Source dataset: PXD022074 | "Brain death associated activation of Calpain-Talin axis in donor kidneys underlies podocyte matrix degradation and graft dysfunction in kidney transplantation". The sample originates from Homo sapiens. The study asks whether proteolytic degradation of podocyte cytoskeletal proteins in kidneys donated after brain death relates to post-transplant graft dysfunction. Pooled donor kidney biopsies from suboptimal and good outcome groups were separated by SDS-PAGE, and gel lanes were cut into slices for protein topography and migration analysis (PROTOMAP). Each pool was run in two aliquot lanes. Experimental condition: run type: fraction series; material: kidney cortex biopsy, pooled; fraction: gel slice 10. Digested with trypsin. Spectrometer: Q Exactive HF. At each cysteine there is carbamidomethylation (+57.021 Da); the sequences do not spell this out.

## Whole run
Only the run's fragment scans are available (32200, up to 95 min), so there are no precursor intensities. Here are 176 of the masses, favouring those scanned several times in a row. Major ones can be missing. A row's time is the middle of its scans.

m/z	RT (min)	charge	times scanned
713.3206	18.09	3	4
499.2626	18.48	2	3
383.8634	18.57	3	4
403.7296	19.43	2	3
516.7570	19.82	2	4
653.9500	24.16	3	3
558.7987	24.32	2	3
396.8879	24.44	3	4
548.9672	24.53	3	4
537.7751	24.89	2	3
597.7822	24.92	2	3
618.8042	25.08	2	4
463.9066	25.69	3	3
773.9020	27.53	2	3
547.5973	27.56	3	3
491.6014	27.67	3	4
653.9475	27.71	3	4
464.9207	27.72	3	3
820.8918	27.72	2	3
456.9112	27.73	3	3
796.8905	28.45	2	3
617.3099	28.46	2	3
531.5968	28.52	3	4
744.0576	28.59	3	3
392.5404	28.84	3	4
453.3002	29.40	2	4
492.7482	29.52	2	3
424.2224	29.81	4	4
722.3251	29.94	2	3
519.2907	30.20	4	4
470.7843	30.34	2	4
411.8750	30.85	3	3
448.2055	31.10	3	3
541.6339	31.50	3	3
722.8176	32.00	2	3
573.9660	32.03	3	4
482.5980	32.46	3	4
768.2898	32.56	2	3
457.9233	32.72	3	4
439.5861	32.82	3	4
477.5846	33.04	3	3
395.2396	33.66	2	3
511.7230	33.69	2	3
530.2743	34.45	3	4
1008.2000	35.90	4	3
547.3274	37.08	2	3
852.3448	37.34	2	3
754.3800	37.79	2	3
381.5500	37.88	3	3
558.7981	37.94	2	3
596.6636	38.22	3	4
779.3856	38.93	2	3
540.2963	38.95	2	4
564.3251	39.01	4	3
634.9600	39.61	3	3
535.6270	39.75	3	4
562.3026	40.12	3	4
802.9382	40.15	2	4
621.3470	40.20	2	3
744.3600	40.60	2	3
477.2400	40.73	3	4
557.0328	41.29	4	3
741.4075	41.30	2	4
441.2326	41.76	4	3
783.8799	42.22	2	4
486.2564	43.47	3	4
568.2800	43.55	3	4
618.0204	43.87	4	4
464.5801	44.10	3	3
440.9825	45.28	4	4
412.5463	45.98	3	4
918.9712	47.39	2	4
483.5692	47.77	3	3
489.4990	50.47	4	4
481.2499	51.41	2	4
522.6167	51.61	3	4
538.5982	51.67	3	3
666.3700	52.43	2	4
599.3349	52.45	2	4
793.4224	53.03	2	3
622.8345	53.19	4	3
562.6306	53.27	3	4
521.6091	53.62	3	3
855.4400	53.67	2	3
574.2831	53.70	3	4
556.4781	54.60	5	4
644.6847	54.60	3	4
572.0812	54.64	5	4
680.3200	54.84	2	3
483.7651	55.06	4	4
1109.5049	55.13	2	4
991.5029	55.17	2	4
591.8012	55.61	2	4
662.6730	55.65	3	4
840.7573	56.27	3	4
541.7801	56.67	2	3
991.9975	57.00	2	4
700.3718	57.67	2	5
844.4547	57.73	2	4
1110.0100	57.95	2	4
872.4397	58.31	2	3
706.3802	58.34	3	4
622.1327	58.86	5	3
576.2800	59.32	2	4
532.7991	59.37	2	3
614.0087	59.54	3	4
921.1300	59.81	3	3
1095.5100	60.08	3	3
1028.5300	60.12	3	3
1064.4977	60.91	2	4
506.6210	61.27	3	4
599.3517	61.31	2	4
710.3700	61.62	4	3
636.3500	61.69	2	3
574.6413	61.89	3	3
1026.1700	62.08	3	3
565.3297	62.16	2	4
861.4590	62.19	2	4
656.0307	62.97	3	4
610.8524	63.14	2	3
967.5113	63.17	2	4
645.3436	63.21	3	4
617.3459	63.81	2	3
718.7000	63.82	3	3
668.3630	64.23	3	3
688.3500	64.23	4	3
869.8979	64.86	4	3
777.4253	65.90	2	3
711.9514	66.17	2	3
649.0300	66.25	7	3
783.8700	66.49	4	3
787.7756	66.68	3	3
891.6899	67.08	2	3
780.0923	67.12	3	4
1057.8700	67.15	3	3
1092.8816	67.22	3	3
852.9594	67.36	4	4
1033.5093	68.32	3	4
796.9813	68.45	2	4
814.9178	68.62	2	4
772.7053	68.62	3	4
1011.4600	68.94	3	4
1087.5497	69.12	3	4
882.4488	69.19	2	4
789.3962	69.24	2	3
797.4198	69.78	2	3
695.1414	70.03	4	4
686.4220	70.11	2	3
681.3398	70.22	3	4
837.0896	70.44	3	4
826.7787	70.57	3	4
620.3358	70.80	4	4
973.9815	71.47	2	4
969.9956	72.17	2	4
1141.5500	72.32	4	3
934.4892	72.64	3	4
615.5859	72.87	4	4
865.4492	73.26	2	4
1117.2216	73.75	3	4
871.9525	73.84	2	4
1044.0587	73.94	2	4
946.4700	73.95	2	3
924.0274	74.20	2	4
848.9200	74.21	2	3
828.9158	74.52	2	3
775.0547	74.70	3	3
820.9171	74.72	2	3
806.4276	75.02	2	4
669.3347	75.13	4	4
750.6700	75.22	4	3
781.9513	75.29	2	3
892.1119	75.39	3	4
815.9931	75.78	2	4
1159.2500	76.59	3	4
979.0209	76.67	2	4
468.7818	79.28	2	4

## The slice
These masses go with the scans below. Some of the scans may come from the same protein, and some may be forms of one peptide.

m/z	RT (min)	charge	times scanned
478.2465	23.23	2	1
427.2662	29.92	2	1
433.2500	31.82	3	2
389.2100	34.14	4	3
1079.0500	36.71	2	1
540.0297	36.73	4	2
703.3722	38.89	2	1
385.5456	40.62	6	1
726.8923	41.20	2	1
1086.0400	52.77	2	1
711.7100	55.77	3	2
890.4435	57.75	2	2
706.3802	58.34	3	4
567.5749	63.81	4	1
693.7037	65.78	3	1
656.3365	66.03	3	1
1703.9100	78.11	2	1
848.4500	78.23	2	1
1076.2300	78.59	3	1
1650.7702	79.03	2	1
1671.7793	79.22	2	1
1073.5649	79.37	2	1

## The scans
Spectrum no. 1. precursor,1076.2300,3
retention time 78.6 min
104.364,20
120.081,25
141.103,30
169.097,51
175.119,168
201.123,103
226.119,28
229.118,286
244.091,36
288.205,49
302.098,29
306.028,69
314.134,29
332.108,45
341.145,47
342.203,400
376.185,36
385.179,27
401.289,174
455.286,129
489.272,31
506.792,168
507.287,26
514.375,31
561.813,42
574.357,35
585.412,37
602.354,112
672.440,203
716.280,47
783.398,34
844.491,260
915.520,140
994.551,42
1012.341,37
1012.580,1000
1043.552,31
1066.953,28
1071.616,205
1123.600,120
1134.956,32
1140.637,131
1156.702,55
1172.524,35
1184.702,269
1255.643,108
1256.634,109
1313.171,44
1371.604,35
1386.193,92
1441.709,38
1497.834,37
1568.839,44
Fragment annotation:
175.12 y1 +R
288.21 y2 +L
401.29 y3 +L
514.38 y4 +I
585.41 y5 +A
672.44 y6 +S
844.49 y8 +GD
1012.58 y10 +PA
506.79 y10^2
1140.64 y11 +Q
1386.19 y26^2
229.12 b2 +DL
342.20 b3 +L
455.29 b4 +L
602.35 b5 +F
915.52 b8 +LAE
1071.62 b9 +R
1184.70 b10 +L
1497.83 b13 +PTD
1123.60 y11-NH3
561.81 y11-H2O^2
201.12 a2
574.36 a5
1156.70 a10
141.10 internal PA-CO
169.10 internal PA
226.12 internal QP
244.09 internal DQ
302.10 internal DAD
314.13 internal PTD
332.11 internal SED
341.15 internal DQP
120.08 imm(F)
Best hit: DLLLFLAERLPTDASEDADQPAGDSAILLR as its M+1 isotope, probability 99%
Protein: Coiled-coil domain-containing protein 22 (CCDC22, O60826)

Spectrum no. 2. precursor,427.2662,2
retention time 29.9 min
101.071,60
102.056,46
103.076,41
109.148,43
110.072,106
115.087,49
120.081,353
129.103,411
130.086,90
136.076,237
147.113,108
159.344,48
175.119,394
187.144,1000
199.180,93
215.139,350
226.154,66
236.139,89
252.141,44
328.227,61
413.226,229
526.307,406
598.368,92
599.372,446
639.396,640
Fragment annotation:
175.12 y1 +R
413.23 y3 +TH
526.31 y4 +L
639.40 y5 +L
215.14 b2 +TL
328.23 b3 +L
187.14 a2
110.07 imm(H)
Best hit: TLLLTHR, probability 95%
Protein: 5-taurinomethyluridine-[tRNA] synthase subunit MTO1, mitochondrial (MTO1, Q9Y2Z2)

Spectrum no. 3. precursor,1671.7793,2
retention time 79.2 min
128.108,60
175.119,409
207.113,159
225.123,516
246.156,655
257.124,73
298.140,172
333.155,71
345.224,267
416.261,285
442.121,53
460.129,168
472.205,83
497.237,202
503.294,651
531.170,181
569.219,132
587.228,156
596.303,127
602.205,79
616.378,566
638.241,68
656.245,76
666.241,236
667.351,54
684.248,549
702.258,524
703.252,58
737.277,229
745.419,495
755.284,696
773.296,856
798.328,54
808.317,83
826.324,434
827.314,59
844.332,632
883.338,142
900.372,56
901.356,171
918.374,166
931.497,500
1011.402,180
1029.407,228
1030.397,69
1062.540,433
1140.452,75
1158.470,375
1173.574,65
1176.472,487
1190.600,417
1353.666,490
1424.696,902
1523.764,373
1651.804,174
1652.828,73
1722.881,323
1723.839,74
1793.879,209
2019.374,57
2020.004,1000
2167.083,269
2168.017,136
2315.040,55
Fragment annotation:
175.12 y1 +R
246.16 y2 +A
345.22 y3 +V
416.26 y4 +A
503.29 y5 +S
616.38 y6 +L
745.42 y7 +E
931.50 y8 +W
1062.54 y9 +M
1190.60 y10 +Q
1353.67 y11 +Y
1424.70 y12 +A
1523.76 y13 +V
1651.80 y14 +Q
1722.88 y15 +A
1793.88 y16 +A
2020.00 y18 +PE
2167.08 y19 +F
472.21 b5
587.23 b6 +D
702.26 b7 +D
773.30 b8 +A
844.33 b9 +A
901.36 b10 +G
1029.41 b11 +Q
1176.47 b12 +F
1173.57 y10-NH3
225.12 b2-H2O
569.22 b6-H2O
684.25 b7-H2O
755.28 b8-H2O
826.32 b9-H2O
883.34 b10-H2O
1011.40 b11-H2O
1158.47 b12-H2O
128.11 a1
257.12 internal AGQ
298.14 internal PEA
333.16 internal GQF
497.24 internal PEAAQ
596.30 internal PEAAQV
Best hit: (ac)-LSGGDDDAAGQFFPEAAQVAYQMWELSAVAR, probability 90%
Protein: Annexin A6 (ANXA6, P08133)

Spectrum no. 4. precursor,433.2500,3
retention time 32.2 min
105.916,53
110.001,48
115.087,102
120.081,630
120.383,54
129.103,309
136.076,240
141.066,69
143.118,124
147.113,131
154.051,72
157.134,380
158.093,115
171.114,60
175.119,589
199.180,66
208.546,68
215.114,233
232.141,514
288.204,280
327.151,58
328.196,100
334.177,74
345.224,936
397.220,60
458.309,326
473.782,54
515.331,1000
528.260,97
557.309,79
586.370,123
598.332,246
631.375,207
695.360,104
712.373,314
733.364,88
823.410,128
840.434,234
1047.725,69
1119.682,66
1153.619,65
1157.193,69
Fragment annotation:
175.12 y1 +R
232.14 y2 +G
345.22 y3 +L
458.31 y4 +L
515.33 y5 +G
586.37 y6 +A
557.31 y10^2
598.33 b5
712.37 b6 +N
840.43 b8 +AG
158.09 y1-NH3
215.11 y2-NH3
328.20 y3-NH3
823.41 b8-NH3
157.13 a2
143.12 internal GL-CO
171.11 internal GL
Best hit: ALRQENAGLLGR, probability 99%
Protein: Coiled-coil domain-containing protein 22 (CCDC22, O60826)

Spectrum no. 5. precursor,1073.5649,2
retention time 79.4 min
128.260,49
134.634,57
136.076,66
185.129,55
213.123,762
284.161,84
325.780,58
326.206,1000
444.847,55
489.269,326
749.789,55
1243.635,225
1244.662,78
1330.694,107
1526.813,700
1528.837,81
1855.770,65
Fragment annotation:
1330.69 y13
1526.81 y15 +PV
213.12 b2 +(ac)-VA
326.21 b3 +I
489.27 b4 +Y
185.13 a2
284.16 internal PVS
136.08 imm(Y)
Best hit: (ac)-VAIYMPVSPLAVAAMLACAR, probability 40%; alternatively anything else, probability 60%
Protein: Acetyl-coenzyme A synthetase 2-like, mitochondrial (ACSS1, Q9NUB1), if the peptide is right

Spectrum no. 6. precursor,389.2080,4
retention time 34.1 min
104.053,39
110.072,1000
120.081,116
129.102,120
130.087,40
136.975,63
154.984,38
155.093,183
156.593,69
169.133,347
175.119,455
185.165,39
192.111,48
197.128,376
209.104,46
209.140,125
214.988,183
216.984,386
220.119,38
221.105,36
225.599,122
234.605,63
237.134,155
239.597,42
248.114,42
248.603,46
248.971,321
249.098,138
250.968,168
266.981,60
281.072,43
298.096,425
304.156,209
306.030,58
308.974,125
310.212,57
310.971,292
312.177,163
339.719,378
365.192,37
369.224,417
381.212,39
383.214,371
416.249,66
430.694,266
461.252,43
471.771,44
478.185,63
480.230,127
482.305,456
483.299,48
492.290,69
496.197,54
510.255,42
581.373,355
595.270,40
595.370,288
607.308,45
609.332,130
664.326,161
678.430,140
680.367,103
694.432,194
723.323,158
Fragment annotation:
175.12 y1 +R
312.18 y2 +H
156.59 y2^2
383.21 y3 +A
192.11 y3^2
595.37 y5 +LV
694.43 y6 +V
416.25 y7^2 +H
298.10 b2 +HC
496.20 b4 +PT
248.60 b4^2
595.27 b5 +V
723.32 b6 +Q
430.69 b7^2 +H
480.23 b8^2 +V
471.77 y8-NH3^2
478.19 b4-H2O
239.60 b4-H2O^2
365.19 internal VQH
110.07 imm(H)
Best hit: HCPTVQHVLVAHR, probability 99%
Protein: Acetyl-coenzyme A synthetase 2-like, mitochondrial (ACSS1, Q9NUB1)

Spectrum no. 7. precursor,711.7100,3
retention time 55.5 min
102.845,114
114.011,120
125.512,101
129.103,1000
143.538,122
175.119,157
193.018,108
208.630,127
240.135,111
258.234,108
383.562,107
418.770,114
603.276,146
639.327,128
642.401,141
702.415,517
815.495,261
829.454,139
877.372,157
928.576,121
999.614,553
Fragment annotation:
175.12 y1 +R
702.42 y6
815.50 y7 +I
928.58 y8 +L
999.61 y9 +A
829.45 y16^2
877.37 b9
603.28 b12^2 +EKA
Best hit: KAM(ox)EGAGTDEKALIEILATR, probability 90%
Protein: Annexin A6 (ANXA6, P08133)

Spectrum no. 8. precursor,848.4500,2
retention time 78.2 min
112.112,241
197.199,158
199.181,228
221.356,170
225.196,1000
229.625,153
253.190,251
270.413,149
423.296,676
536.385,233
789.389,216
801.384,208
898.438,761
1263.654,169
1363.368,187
Fragment annotation:
801.38 y7
898.44 y8 +P
253.19 b2 +(+26)-LI
423.30 b4 +LG
112.11 a1
225.20 a2
Best hit: (+26)-LILGLMMPPAHYDAK, probability 40%; alternatively anything else, probability 60%
Protein: Annexin A6 (ANXA6, P08133), if the peptide is right

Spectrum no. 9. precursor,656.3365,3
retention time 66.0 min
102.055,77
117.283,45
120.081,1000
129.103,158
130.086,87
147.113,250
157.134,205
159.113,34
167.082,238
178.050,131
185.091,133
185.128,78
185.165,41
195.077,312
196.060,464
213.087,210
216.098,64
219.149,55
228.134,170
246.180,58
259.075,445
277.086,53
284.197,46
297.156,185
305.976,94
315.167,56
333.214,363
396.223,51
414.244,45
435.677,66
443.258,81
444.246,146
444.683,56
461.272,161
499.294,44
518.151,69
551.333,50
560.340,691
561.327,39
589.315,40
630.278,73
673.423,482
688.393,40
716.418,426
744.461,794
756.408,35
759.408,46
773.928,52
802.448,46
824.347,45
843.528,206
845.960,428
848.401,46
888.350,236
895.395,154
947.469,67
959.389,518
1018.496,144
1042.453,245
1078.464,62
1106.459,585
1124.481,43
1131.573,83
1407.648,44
Fragment annotation:
147.11 y1 +K
246.18 y2 +V
333.21 y3 +S
461.27 y4 +Q
560.34 y5 +V
673.42 y6 +I
744.46 y7 +A
843.53 y8 +V
716.42 y13^2
773.93 y14^2 +D
802.45 y15^2 +G
845.96 y16^2 +S
277.09 b2 +EM(ox)
1124.48 b10
1407.65 b13 +VAI
129.10 y1-H2O
130.09 y1-NH3
443.26 y4-H2O
444.25 y4-NH3
213.09 b2-CH4SO
259.08 b2-H2O
518.15 b5-H2O
888.35 b8-H2O
444.68 b8-H2O^2
959.39 b9-H2O
1106.46 b10-H2O
102.06 a1
157.13 internal AI-CO
185.13 internal AI
216.10 internal QS
228.13 internal VQ
284.20 internal VAI
297.16 internal VQS-H2O
315.17 internal VQS
120.08 imm(F)
Best hit: EM(ox)SGDVRDAFVAIVQSVK, probability 99%
Protein: Annexin A6 (ANXA6, P08133)

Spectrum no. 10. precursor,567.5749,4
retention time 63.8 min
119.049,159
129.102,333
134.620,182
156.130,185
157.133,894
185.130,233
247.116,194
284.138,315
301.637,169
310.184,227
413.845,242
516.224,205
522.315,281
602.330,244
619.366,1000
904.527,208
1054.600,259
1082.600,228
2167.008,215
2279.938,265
Fragment annotation:
522.32 y4
619.37 y5 +P
310.18 y5^2
904.53 y7 +WV
185.13 b2 +AI
1082.60 b10
602.33 y5-NH3
157.13 a2
1054.60 a10
284.14 internal PW
Best hit: AIGSQIRDQLALPWVPPHLR, probability 90%
Protein: Coiled-coil domain-containing protein 22 (CCDC22, O60826)

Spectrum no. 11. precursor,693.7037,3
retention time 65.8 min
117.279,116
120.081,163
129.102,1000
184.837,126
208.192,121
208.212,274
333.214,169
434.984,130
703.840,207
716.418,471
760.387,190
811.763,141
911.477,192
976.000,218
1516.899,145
Fragment annotation:
333.21 y3 +SVK
716.42 y13^2
911.48 y17^2
976.00 y18^2 +E
703.84 b13^2
760.39 b14^2 +I
129.10 y1-H2O
120.08 imm(F)
Best hit: KEMSGDVRDAFVAIVQSVK, probability 90%
Protein: Annexin A6 (ANXA6, P08133)

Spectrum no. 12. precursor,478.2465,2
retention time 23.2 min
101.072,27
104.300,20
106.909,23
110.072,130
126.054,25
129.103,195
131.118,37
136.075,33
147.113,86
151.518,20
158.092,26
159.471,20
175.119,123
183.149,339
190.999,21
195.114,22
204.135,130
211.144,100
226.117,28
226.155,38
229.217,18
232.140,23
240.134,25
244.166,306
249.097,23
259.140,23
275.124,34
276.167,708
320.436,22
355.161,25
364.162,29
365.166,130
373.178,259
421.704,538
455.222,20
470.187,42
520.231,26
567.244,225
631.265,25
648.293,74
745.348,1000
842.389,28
Fragment annotation:
175.12 y1 +R
276.17 y2 +T
520.23 y4 +ED
648.29 y5 +Q
745.35 y6 +P
373.18 y6^2
842.39 y7 +P
421.70 y7^2
211.14 b2 +LP
158.09 y1-NH3
259.14 y2-NH3
631.27 y5-NH3
183.15 a2
195.11 internal PP
226.12 internal PQ
355.16 internal PQE
470.19 internal PQED
567.24 internal PPQED
101.07 imm(Q)
Best hit: LPPQEDTR, probability 99%
Protein: Coiled-coil domain-containing protein 22 (CCDC22, O60826)

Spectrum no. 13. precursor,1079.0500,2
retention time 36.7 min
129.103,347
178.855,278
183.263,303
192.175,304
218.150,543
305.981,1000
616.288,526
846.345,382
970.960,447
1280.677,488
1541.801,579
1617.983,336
Fragment annotation:
218.15 y2 +AK
616.29 y6
1280.68 b12
1541.80 b14 +FN
129.10 y1-H2O
Best hit: VELKGTVRPANDFNPDADAK, probability 60%; alternatively anything else, probability 40%
Protein: Annexin A6 (ANXA6, P08133), if the peptide is right

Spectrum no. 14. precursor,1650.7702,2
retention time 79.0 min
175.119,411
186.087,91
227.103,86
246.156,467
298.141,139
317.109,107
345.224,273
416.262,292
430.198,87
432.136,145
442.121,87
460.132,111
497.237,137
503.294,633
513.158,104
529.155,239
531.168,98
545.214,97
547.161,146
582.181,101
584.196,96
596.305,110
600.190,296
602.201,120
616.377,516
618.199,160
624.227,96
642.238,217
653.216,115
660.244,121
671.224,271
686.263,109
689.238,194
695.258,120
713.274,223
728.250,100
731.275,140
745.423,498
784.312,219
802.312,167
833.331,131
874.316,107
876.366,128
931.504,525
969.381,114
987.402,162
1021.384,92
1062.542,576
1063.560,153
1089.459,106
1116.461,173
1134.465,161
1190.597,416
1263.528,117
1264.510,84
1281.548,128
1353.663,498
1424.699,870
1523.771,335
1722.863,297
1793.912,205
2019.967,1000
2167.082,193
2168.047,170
Compared with scan 3, the neutral mass is about 42.02 Da lighter. The peaks in common include that scan's y9, y10, y11, y12, y13, y15, y16 and y19. Moved by the same mass: scan 3's b6 to 545.21, b7 to 660.24, b8 to 731.28, b9 to 802.31, b11 to 987.40.
Fragment annotation:
175.12 y1 +R
246.16 y2 +A
345.22 y3 +V
416.26 y4 +A
503.29 y5 +S
616.38 y6 +L
745.42 y7 +E
931.50 y8 +W
1062.54 y9 +M
1190.60 y10 +Q
1353.66 y11 +Y
1424.70 y12 +A
1523.77 y13 +V
1722.86 y15 +AQ
1793.91 y16 +A
2167.08 y19 +FPE
430.20 b5
545.21 b6 +D
660.24 b7 +D
731.28 b8 +A
802.31 b9 +A
987.40 b11 +GQ
1134.47 b12 +F
1281.55 b13 +F
642.24 b7-H2O
713.27 b8-H2O
784.31 b9-H2O
969.38 b11-H2O
1116.46 b12-H2O
1263.53 b13-H2O
1264.51 b13-NH3
186.09 internal GQ
227.10 internal PE
298.14 internal PEA
317.11 internal SGGD
497.24 internal PEAAQ
596.31 internal PEAAQV
Best hit: LSGGDDDAAGQFFPEAAQVAYQMWELSAVAR, probability 99%
Protein: Annexin A6 (ANXA6, P08133)

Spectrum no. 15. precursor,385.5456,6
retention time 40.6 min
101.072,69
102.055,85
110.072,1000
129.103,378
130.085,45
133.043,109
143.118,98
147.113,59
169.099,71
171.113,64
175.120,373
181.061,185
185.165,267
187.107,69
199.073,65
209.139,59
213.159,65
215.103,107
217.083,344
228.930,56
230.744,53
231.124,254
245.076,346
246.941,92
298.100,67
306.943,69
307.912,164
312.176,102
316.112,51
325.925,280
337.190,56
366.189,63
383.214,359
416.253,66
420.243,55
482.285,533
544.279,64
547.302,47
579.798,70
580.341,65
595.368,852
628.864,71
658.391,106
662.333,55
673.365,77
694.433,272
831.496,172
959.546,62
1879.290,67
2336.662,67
Compared with scan 6, the neutral mass is about 754.43 Da heavier. Recurring here: that scan's y1, y2, y3, y5, y6 and y7^2.
Fragment annotation:
175.12 y1 +R
312.18 y2 +H
383.21 y3 +A
482.29 y4 +V
595.37 y5 +L
694.43 y6 +V
831.50 y7 +H
416.25 y7^2
959.55 y8 +Q
580.34 y10^2 +TV
628.86 y11^2 +P
213.16 b2 +IV
366.19 y3-NH3
185.17 a2
143.12 internal AV-CO
171.11 internal AV
187.11 internal VD-CO
215.10 internal VD
217.08 internal DE-CO
245.08 internal DE
316.11 internal DEA
101.07 imm(Q)
102.06 imm(E)
110.07 imm(H)
133.04 imm(C(cam))
Best hit: IVDEAVKHCPTVQHVLVAHR, probability 99%
Protein: Acetyl-coenzyme A synthetase 2-like, mitochondrial (ACSS1, Q9NUB1)

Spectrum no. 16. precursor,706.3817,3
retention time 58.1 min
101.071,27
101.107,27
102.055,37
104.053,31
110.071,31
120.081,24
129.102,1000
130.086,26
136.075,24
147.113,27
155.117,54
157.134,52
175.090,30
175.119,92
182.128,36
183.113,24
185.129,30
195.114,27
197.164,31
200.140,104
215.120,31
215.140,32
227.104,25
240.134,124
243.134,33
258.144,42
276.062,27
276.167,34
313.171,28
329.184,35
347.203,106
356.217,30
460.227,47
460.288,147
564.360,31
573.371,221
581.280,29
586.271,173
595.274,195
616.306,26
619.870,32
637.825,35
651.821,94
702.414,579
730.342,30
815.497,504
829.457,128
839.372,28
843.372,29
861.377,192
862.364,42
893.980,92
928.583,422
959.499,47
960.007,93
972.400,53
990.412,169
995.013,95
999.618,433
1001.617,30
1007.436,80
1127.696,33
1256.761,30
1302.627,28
Against scan 7, the neutral mass is about 15.98 Da lighter. Recurring here: scan 7's y1, y6, y7, y8, y9 and y16^2. Moved by the same mass, divided by the ion's charge: that scan's b9 to 861.38, b12^2 to 595.27.
Fragment annotation:
175.12 y1 +R
276.17 y2 +T
347.20 y3 +A
460.29 y4 +L
573.37 y5 +I
702.41 y6 +E
815.50 y7 +I
928.58 y8 +L
999.62 y9 +A
564.36 y10^2 +K
1256.76 y11 +E
829.46 y16^2
893.98 y17^2 +E
959.50 y18^2 +M
995.01 y19^2 +A
200.14 b2 +KA
460.23 b4 +ME
861.38 b9
990.41 b10 +E
595.27 b12^2 +KA
1302.63 b13 +L
651.82 b13^2
619.87 y11-H2O^2
182.13 b2-H2O
183.11 b2-NH3
313.17 b3-H2O
843.37 b9-H2O
972.40 b10-H2O
586.27 b12-H2O^2
101.11 a1
157.13 internal AL-CO
185.13 internal AL
215.14 internal IE-CO
240.13 internal EK-H2O
243.13 internal IE
258.14 internal EK
329.18 internal EKA
356.22 internal LIE
102.06 imm(E)
104.05 imm(M)
960.01 y18^2 iso1
Best hit: KAMEGAGTDEKALIEILATR, probability 99%
Protein: Annexin A6 (ANXA6, P08133)

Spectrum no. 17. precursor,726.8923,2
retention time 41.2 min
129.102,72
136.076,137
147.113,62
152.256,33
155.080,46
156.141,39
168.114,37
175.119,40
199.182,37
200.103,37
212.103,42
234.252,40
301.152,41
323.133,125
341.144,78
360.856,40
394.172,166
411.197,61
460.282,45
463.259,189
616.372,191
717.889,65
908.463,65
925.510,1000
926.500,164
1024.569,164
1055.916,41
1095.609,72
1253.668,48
Fragment annotation:
175.12 y1 +R
616.37 y5
925.51 y8 +PPD
463.26 y8^2
1024.57 y9 +V
1095.61 y10 +A
1253.67 y12 +GT
200.10 b2 +QA
341.14 b4-NH3
411.20 b5-H2O
717.89 parent-H2O^2
301.15 internal AGTA
Best hit: QAGTAVPPDVQTLR, probability 90%
Protein: Coiled-coil domain-containing protein 22 (CCDC22, O60826)

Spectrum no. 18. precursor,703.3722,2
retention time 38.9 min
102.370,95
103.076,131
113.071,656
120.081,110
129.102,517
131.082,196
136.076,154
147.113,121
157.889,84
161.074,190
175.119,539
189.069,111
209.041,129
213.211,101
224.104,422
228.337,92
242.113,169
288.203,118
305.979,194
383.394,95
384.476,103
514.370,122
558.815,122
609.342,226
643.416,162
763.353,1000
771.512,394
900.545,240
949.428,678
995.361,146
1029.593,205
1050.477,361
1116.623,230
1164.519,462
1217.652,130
Fragment annotation:
175.12 y1 +R
288.20 y2 +I
514.37 y4 +IL
643.42 y5 +E
771.51 y6 +K
900.55 y7 +E
1029.59 y8 +E
1116.62 y9 +S
558.82 y9^2
609.34 y10^2 +T
189.07 b2 +GM
161.07 a2
Best hit: GMTSEEKEILIR, probability 99%
Protein: Periostin (POSTN, Q15063)

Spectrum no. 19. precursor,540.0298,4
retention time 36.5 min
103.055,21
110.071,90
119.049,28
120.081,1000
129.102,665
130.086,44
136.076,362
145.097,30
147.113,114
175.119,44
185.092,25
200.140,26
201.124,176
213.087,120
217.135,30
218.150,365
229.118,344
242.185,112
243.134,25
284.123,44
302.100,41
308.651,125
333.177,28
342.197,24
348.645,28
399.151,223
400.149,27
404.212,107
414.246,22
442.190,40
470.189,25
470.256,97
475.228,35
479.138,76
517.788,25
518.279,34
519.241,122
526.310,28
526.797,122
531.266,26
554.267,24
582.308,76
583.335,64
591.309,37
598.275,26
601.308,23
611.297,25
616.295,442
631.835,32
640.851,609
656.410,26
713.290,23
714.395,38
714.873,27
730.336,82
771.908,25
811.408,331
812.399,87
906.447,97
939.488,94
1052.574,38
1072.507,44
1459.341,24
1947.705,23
Fragment annotation:
147.11 y1 +K
218.15 y2 +A
333.18 y3 +D
404.21 y4 +A
519.24 y5 +D
616.30 y6 +P
308.65 y6^2
730.34 y7 +N
229.12 b2 +VE
583.34 b11^2
640.85 b12^2 +D
129.10 y1-H2O
130.09 y1-NH3
200.14 y2-H2O
201.12 a2
185.09 internal PD-CO
213.09 internal PD
242.19 internal LK
243.13 internal EL
284.12 internal PDA
302.10 internal DAD
399.15 internal PDAD
414.25 internal GTVR
470.19 internal PDADA
120.08 imm(F)
Best hit: VELKGTVRPANDFNPDADAK, probability 99%
Protein: Annexin A6 (ANXA6, P08133)

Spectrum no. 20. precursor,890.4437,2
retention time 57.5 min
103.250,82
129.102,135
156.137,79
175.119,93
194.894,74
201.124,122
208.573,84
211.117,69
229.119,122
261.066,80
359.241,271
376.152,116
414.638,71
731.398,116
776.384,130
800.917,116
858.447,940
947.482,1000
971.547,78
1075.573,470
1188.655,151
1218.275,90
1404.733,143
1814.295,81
Fragment annotation:
175.12 y1 +R
359.24 y3 +LA
731.40 y7
947.48 y9 +SE
1075.57 y10 +K
1188.66 y11 +L
1404.73 y13 +TD
776.38 y14^2 +M(ox)
229.12 b2 +DL
376.15 b3 +M(ox)
201.12 a2
858.45 parent-CH4SO^2
Best hit: DLM(ox)TDLKSEISGDLAR, probability 99%
Protein: Annexin A6 (ANXA6, P08133)

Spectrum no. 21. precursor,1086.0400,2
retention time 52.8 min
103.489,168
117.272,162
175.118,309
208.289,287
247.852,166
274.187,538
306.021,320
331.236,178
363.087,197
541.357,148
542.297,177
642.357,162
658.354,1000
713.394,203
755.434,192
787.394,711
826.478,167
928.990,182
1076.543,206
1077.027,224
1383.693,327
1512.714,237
Fragment annotation:
175.12 y1 +R
274.19 y2 +V
658.35 y6
787.39 y7 +E
928.99 y16^2
1383.69 b12
1512.71 b13 +E
1076.54 parent-H2O^2
1077.03 parent-NH3^2
542.30 internal LIWE
Best hit: SPESVALIWERDEPGTEVR as its M+1 isotope, probability 90%
Protein: Acetyl-coenzyme A synthetase 2-like, mitochondrial (ACSS1, Q9NUB1)

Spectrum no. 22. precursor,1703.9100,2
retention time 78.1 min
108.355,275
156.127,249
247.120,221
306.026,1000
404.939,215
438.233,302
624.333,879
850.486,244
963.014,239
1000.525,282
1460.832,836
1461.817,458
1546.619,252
Fragment annotation:
438.23 y3 +YQK
624.33 y5 +SV
1460.83 y13
1000.53 b9
Best hit: KIITSEAQELGDTTTLEDPSIIAEILSVYQK as its M+1 isotope, probability 60%; alternatively anything else, probability 40%
Protein: Acetyl-coenzyme A synthetase 2-like, mitochondrial (ACSS1, Q9NUB1), if the peptide is right

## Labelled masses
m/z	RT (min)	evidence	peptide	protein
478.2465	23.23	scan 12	LPPQEDTR	CCDC22
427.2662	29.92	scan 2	TLLLTHR	MTO1
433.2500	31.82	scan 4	ALRQENAGLLGR	CCDC22
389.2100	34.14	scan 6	HCPTVQHVLVAHR	ACSS1
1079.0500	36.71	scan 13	VELKGTVRPANDFNPDADAK (uncertain)	ANXA6, if the peptide is right
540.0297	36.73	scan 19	VELKGTVRPANDFNPDADAK	ANXA6
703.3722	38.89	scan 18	GMTSEEKEILIR	POSTN
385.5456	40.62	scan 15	IVDEAVKHCPTVQHVLVAHR	ACSS1
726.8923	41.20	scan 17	QAGTAVPPDVQTLR	CCDC22
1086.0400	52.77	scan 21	SPESVALIWERDEPGTEVR as its M+1 isotope	ACSS1
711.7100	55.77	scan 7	KAM(ox)EGAGTDEKALIEILATR	ANXA6
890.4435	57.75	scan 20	DLM(ox)TDLKSEISGDLAR	ANXA6
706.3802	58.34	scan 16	KAMEGAGTDEKALIEILATR	ANXA6
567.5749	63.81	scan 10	AIGSQIRDQLALPWVPPHLR	CCDC22
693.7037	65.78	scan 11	KEMSGDVRDAFVAIVQSVK	ANXA6
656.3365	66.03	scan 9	EM(ox)SGDVRDAFVAIVQSVK	ANXA6
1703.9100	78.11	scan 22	KIITSEAQELGDTTTLEDPSIIAEILSVYQK as its M+1 isotope (uncertain)	ACSS1, if the peptide is right
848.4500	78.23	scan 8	(+26)-LILGLMMPPAHYDAK (only a guess)	ANXA6, if the peptide is right
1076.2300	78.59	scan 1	DLLLFLAERLPTDASEDADQPAGDSAILLR as its M+1 isotope	CCDC22
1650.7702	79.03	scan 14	LSGGDDDAAGQFFPEAAQVAYQMWELSAVAR	ANXA6
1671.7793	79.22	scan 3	(ac)-LSGGDDDAAGQFFPEAAQVAYQMWELSAVAR	ANXA6
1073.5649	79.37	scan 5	(ac)-VAIYMPVSPLAVAAMLACAR (only a guess)	ACSS1, if the peptide is right

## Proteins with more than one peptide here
- Scans 1, 4, 10, 12 and 17: 5 peptides of Coiled-coil domain-containing protein 22 (CCDC22, O60826). These scans cover residues 14-27, 99-148, 235-242 and 612-623 of its 627 residues.
- Scans 3, 7, 9, 11, 14, 16, 19 and 20: 6 peptides of Annexin A6 (ANXA6, P08133). These scans cover residues 320-370, 412-427, 446-465 and 580-598 of its 673 residues. Scans 8 and 13 may belong here too.
- Scans 6, 15 and 21: 3 peptides of Acetyl-coenzyme A synthetase 2-like, mitochondrial (ACSS1, Q9NUB1). These scans cover residues 122-140 and 234-253 of its 689 residues. Scans 5 and 22 may belong here too.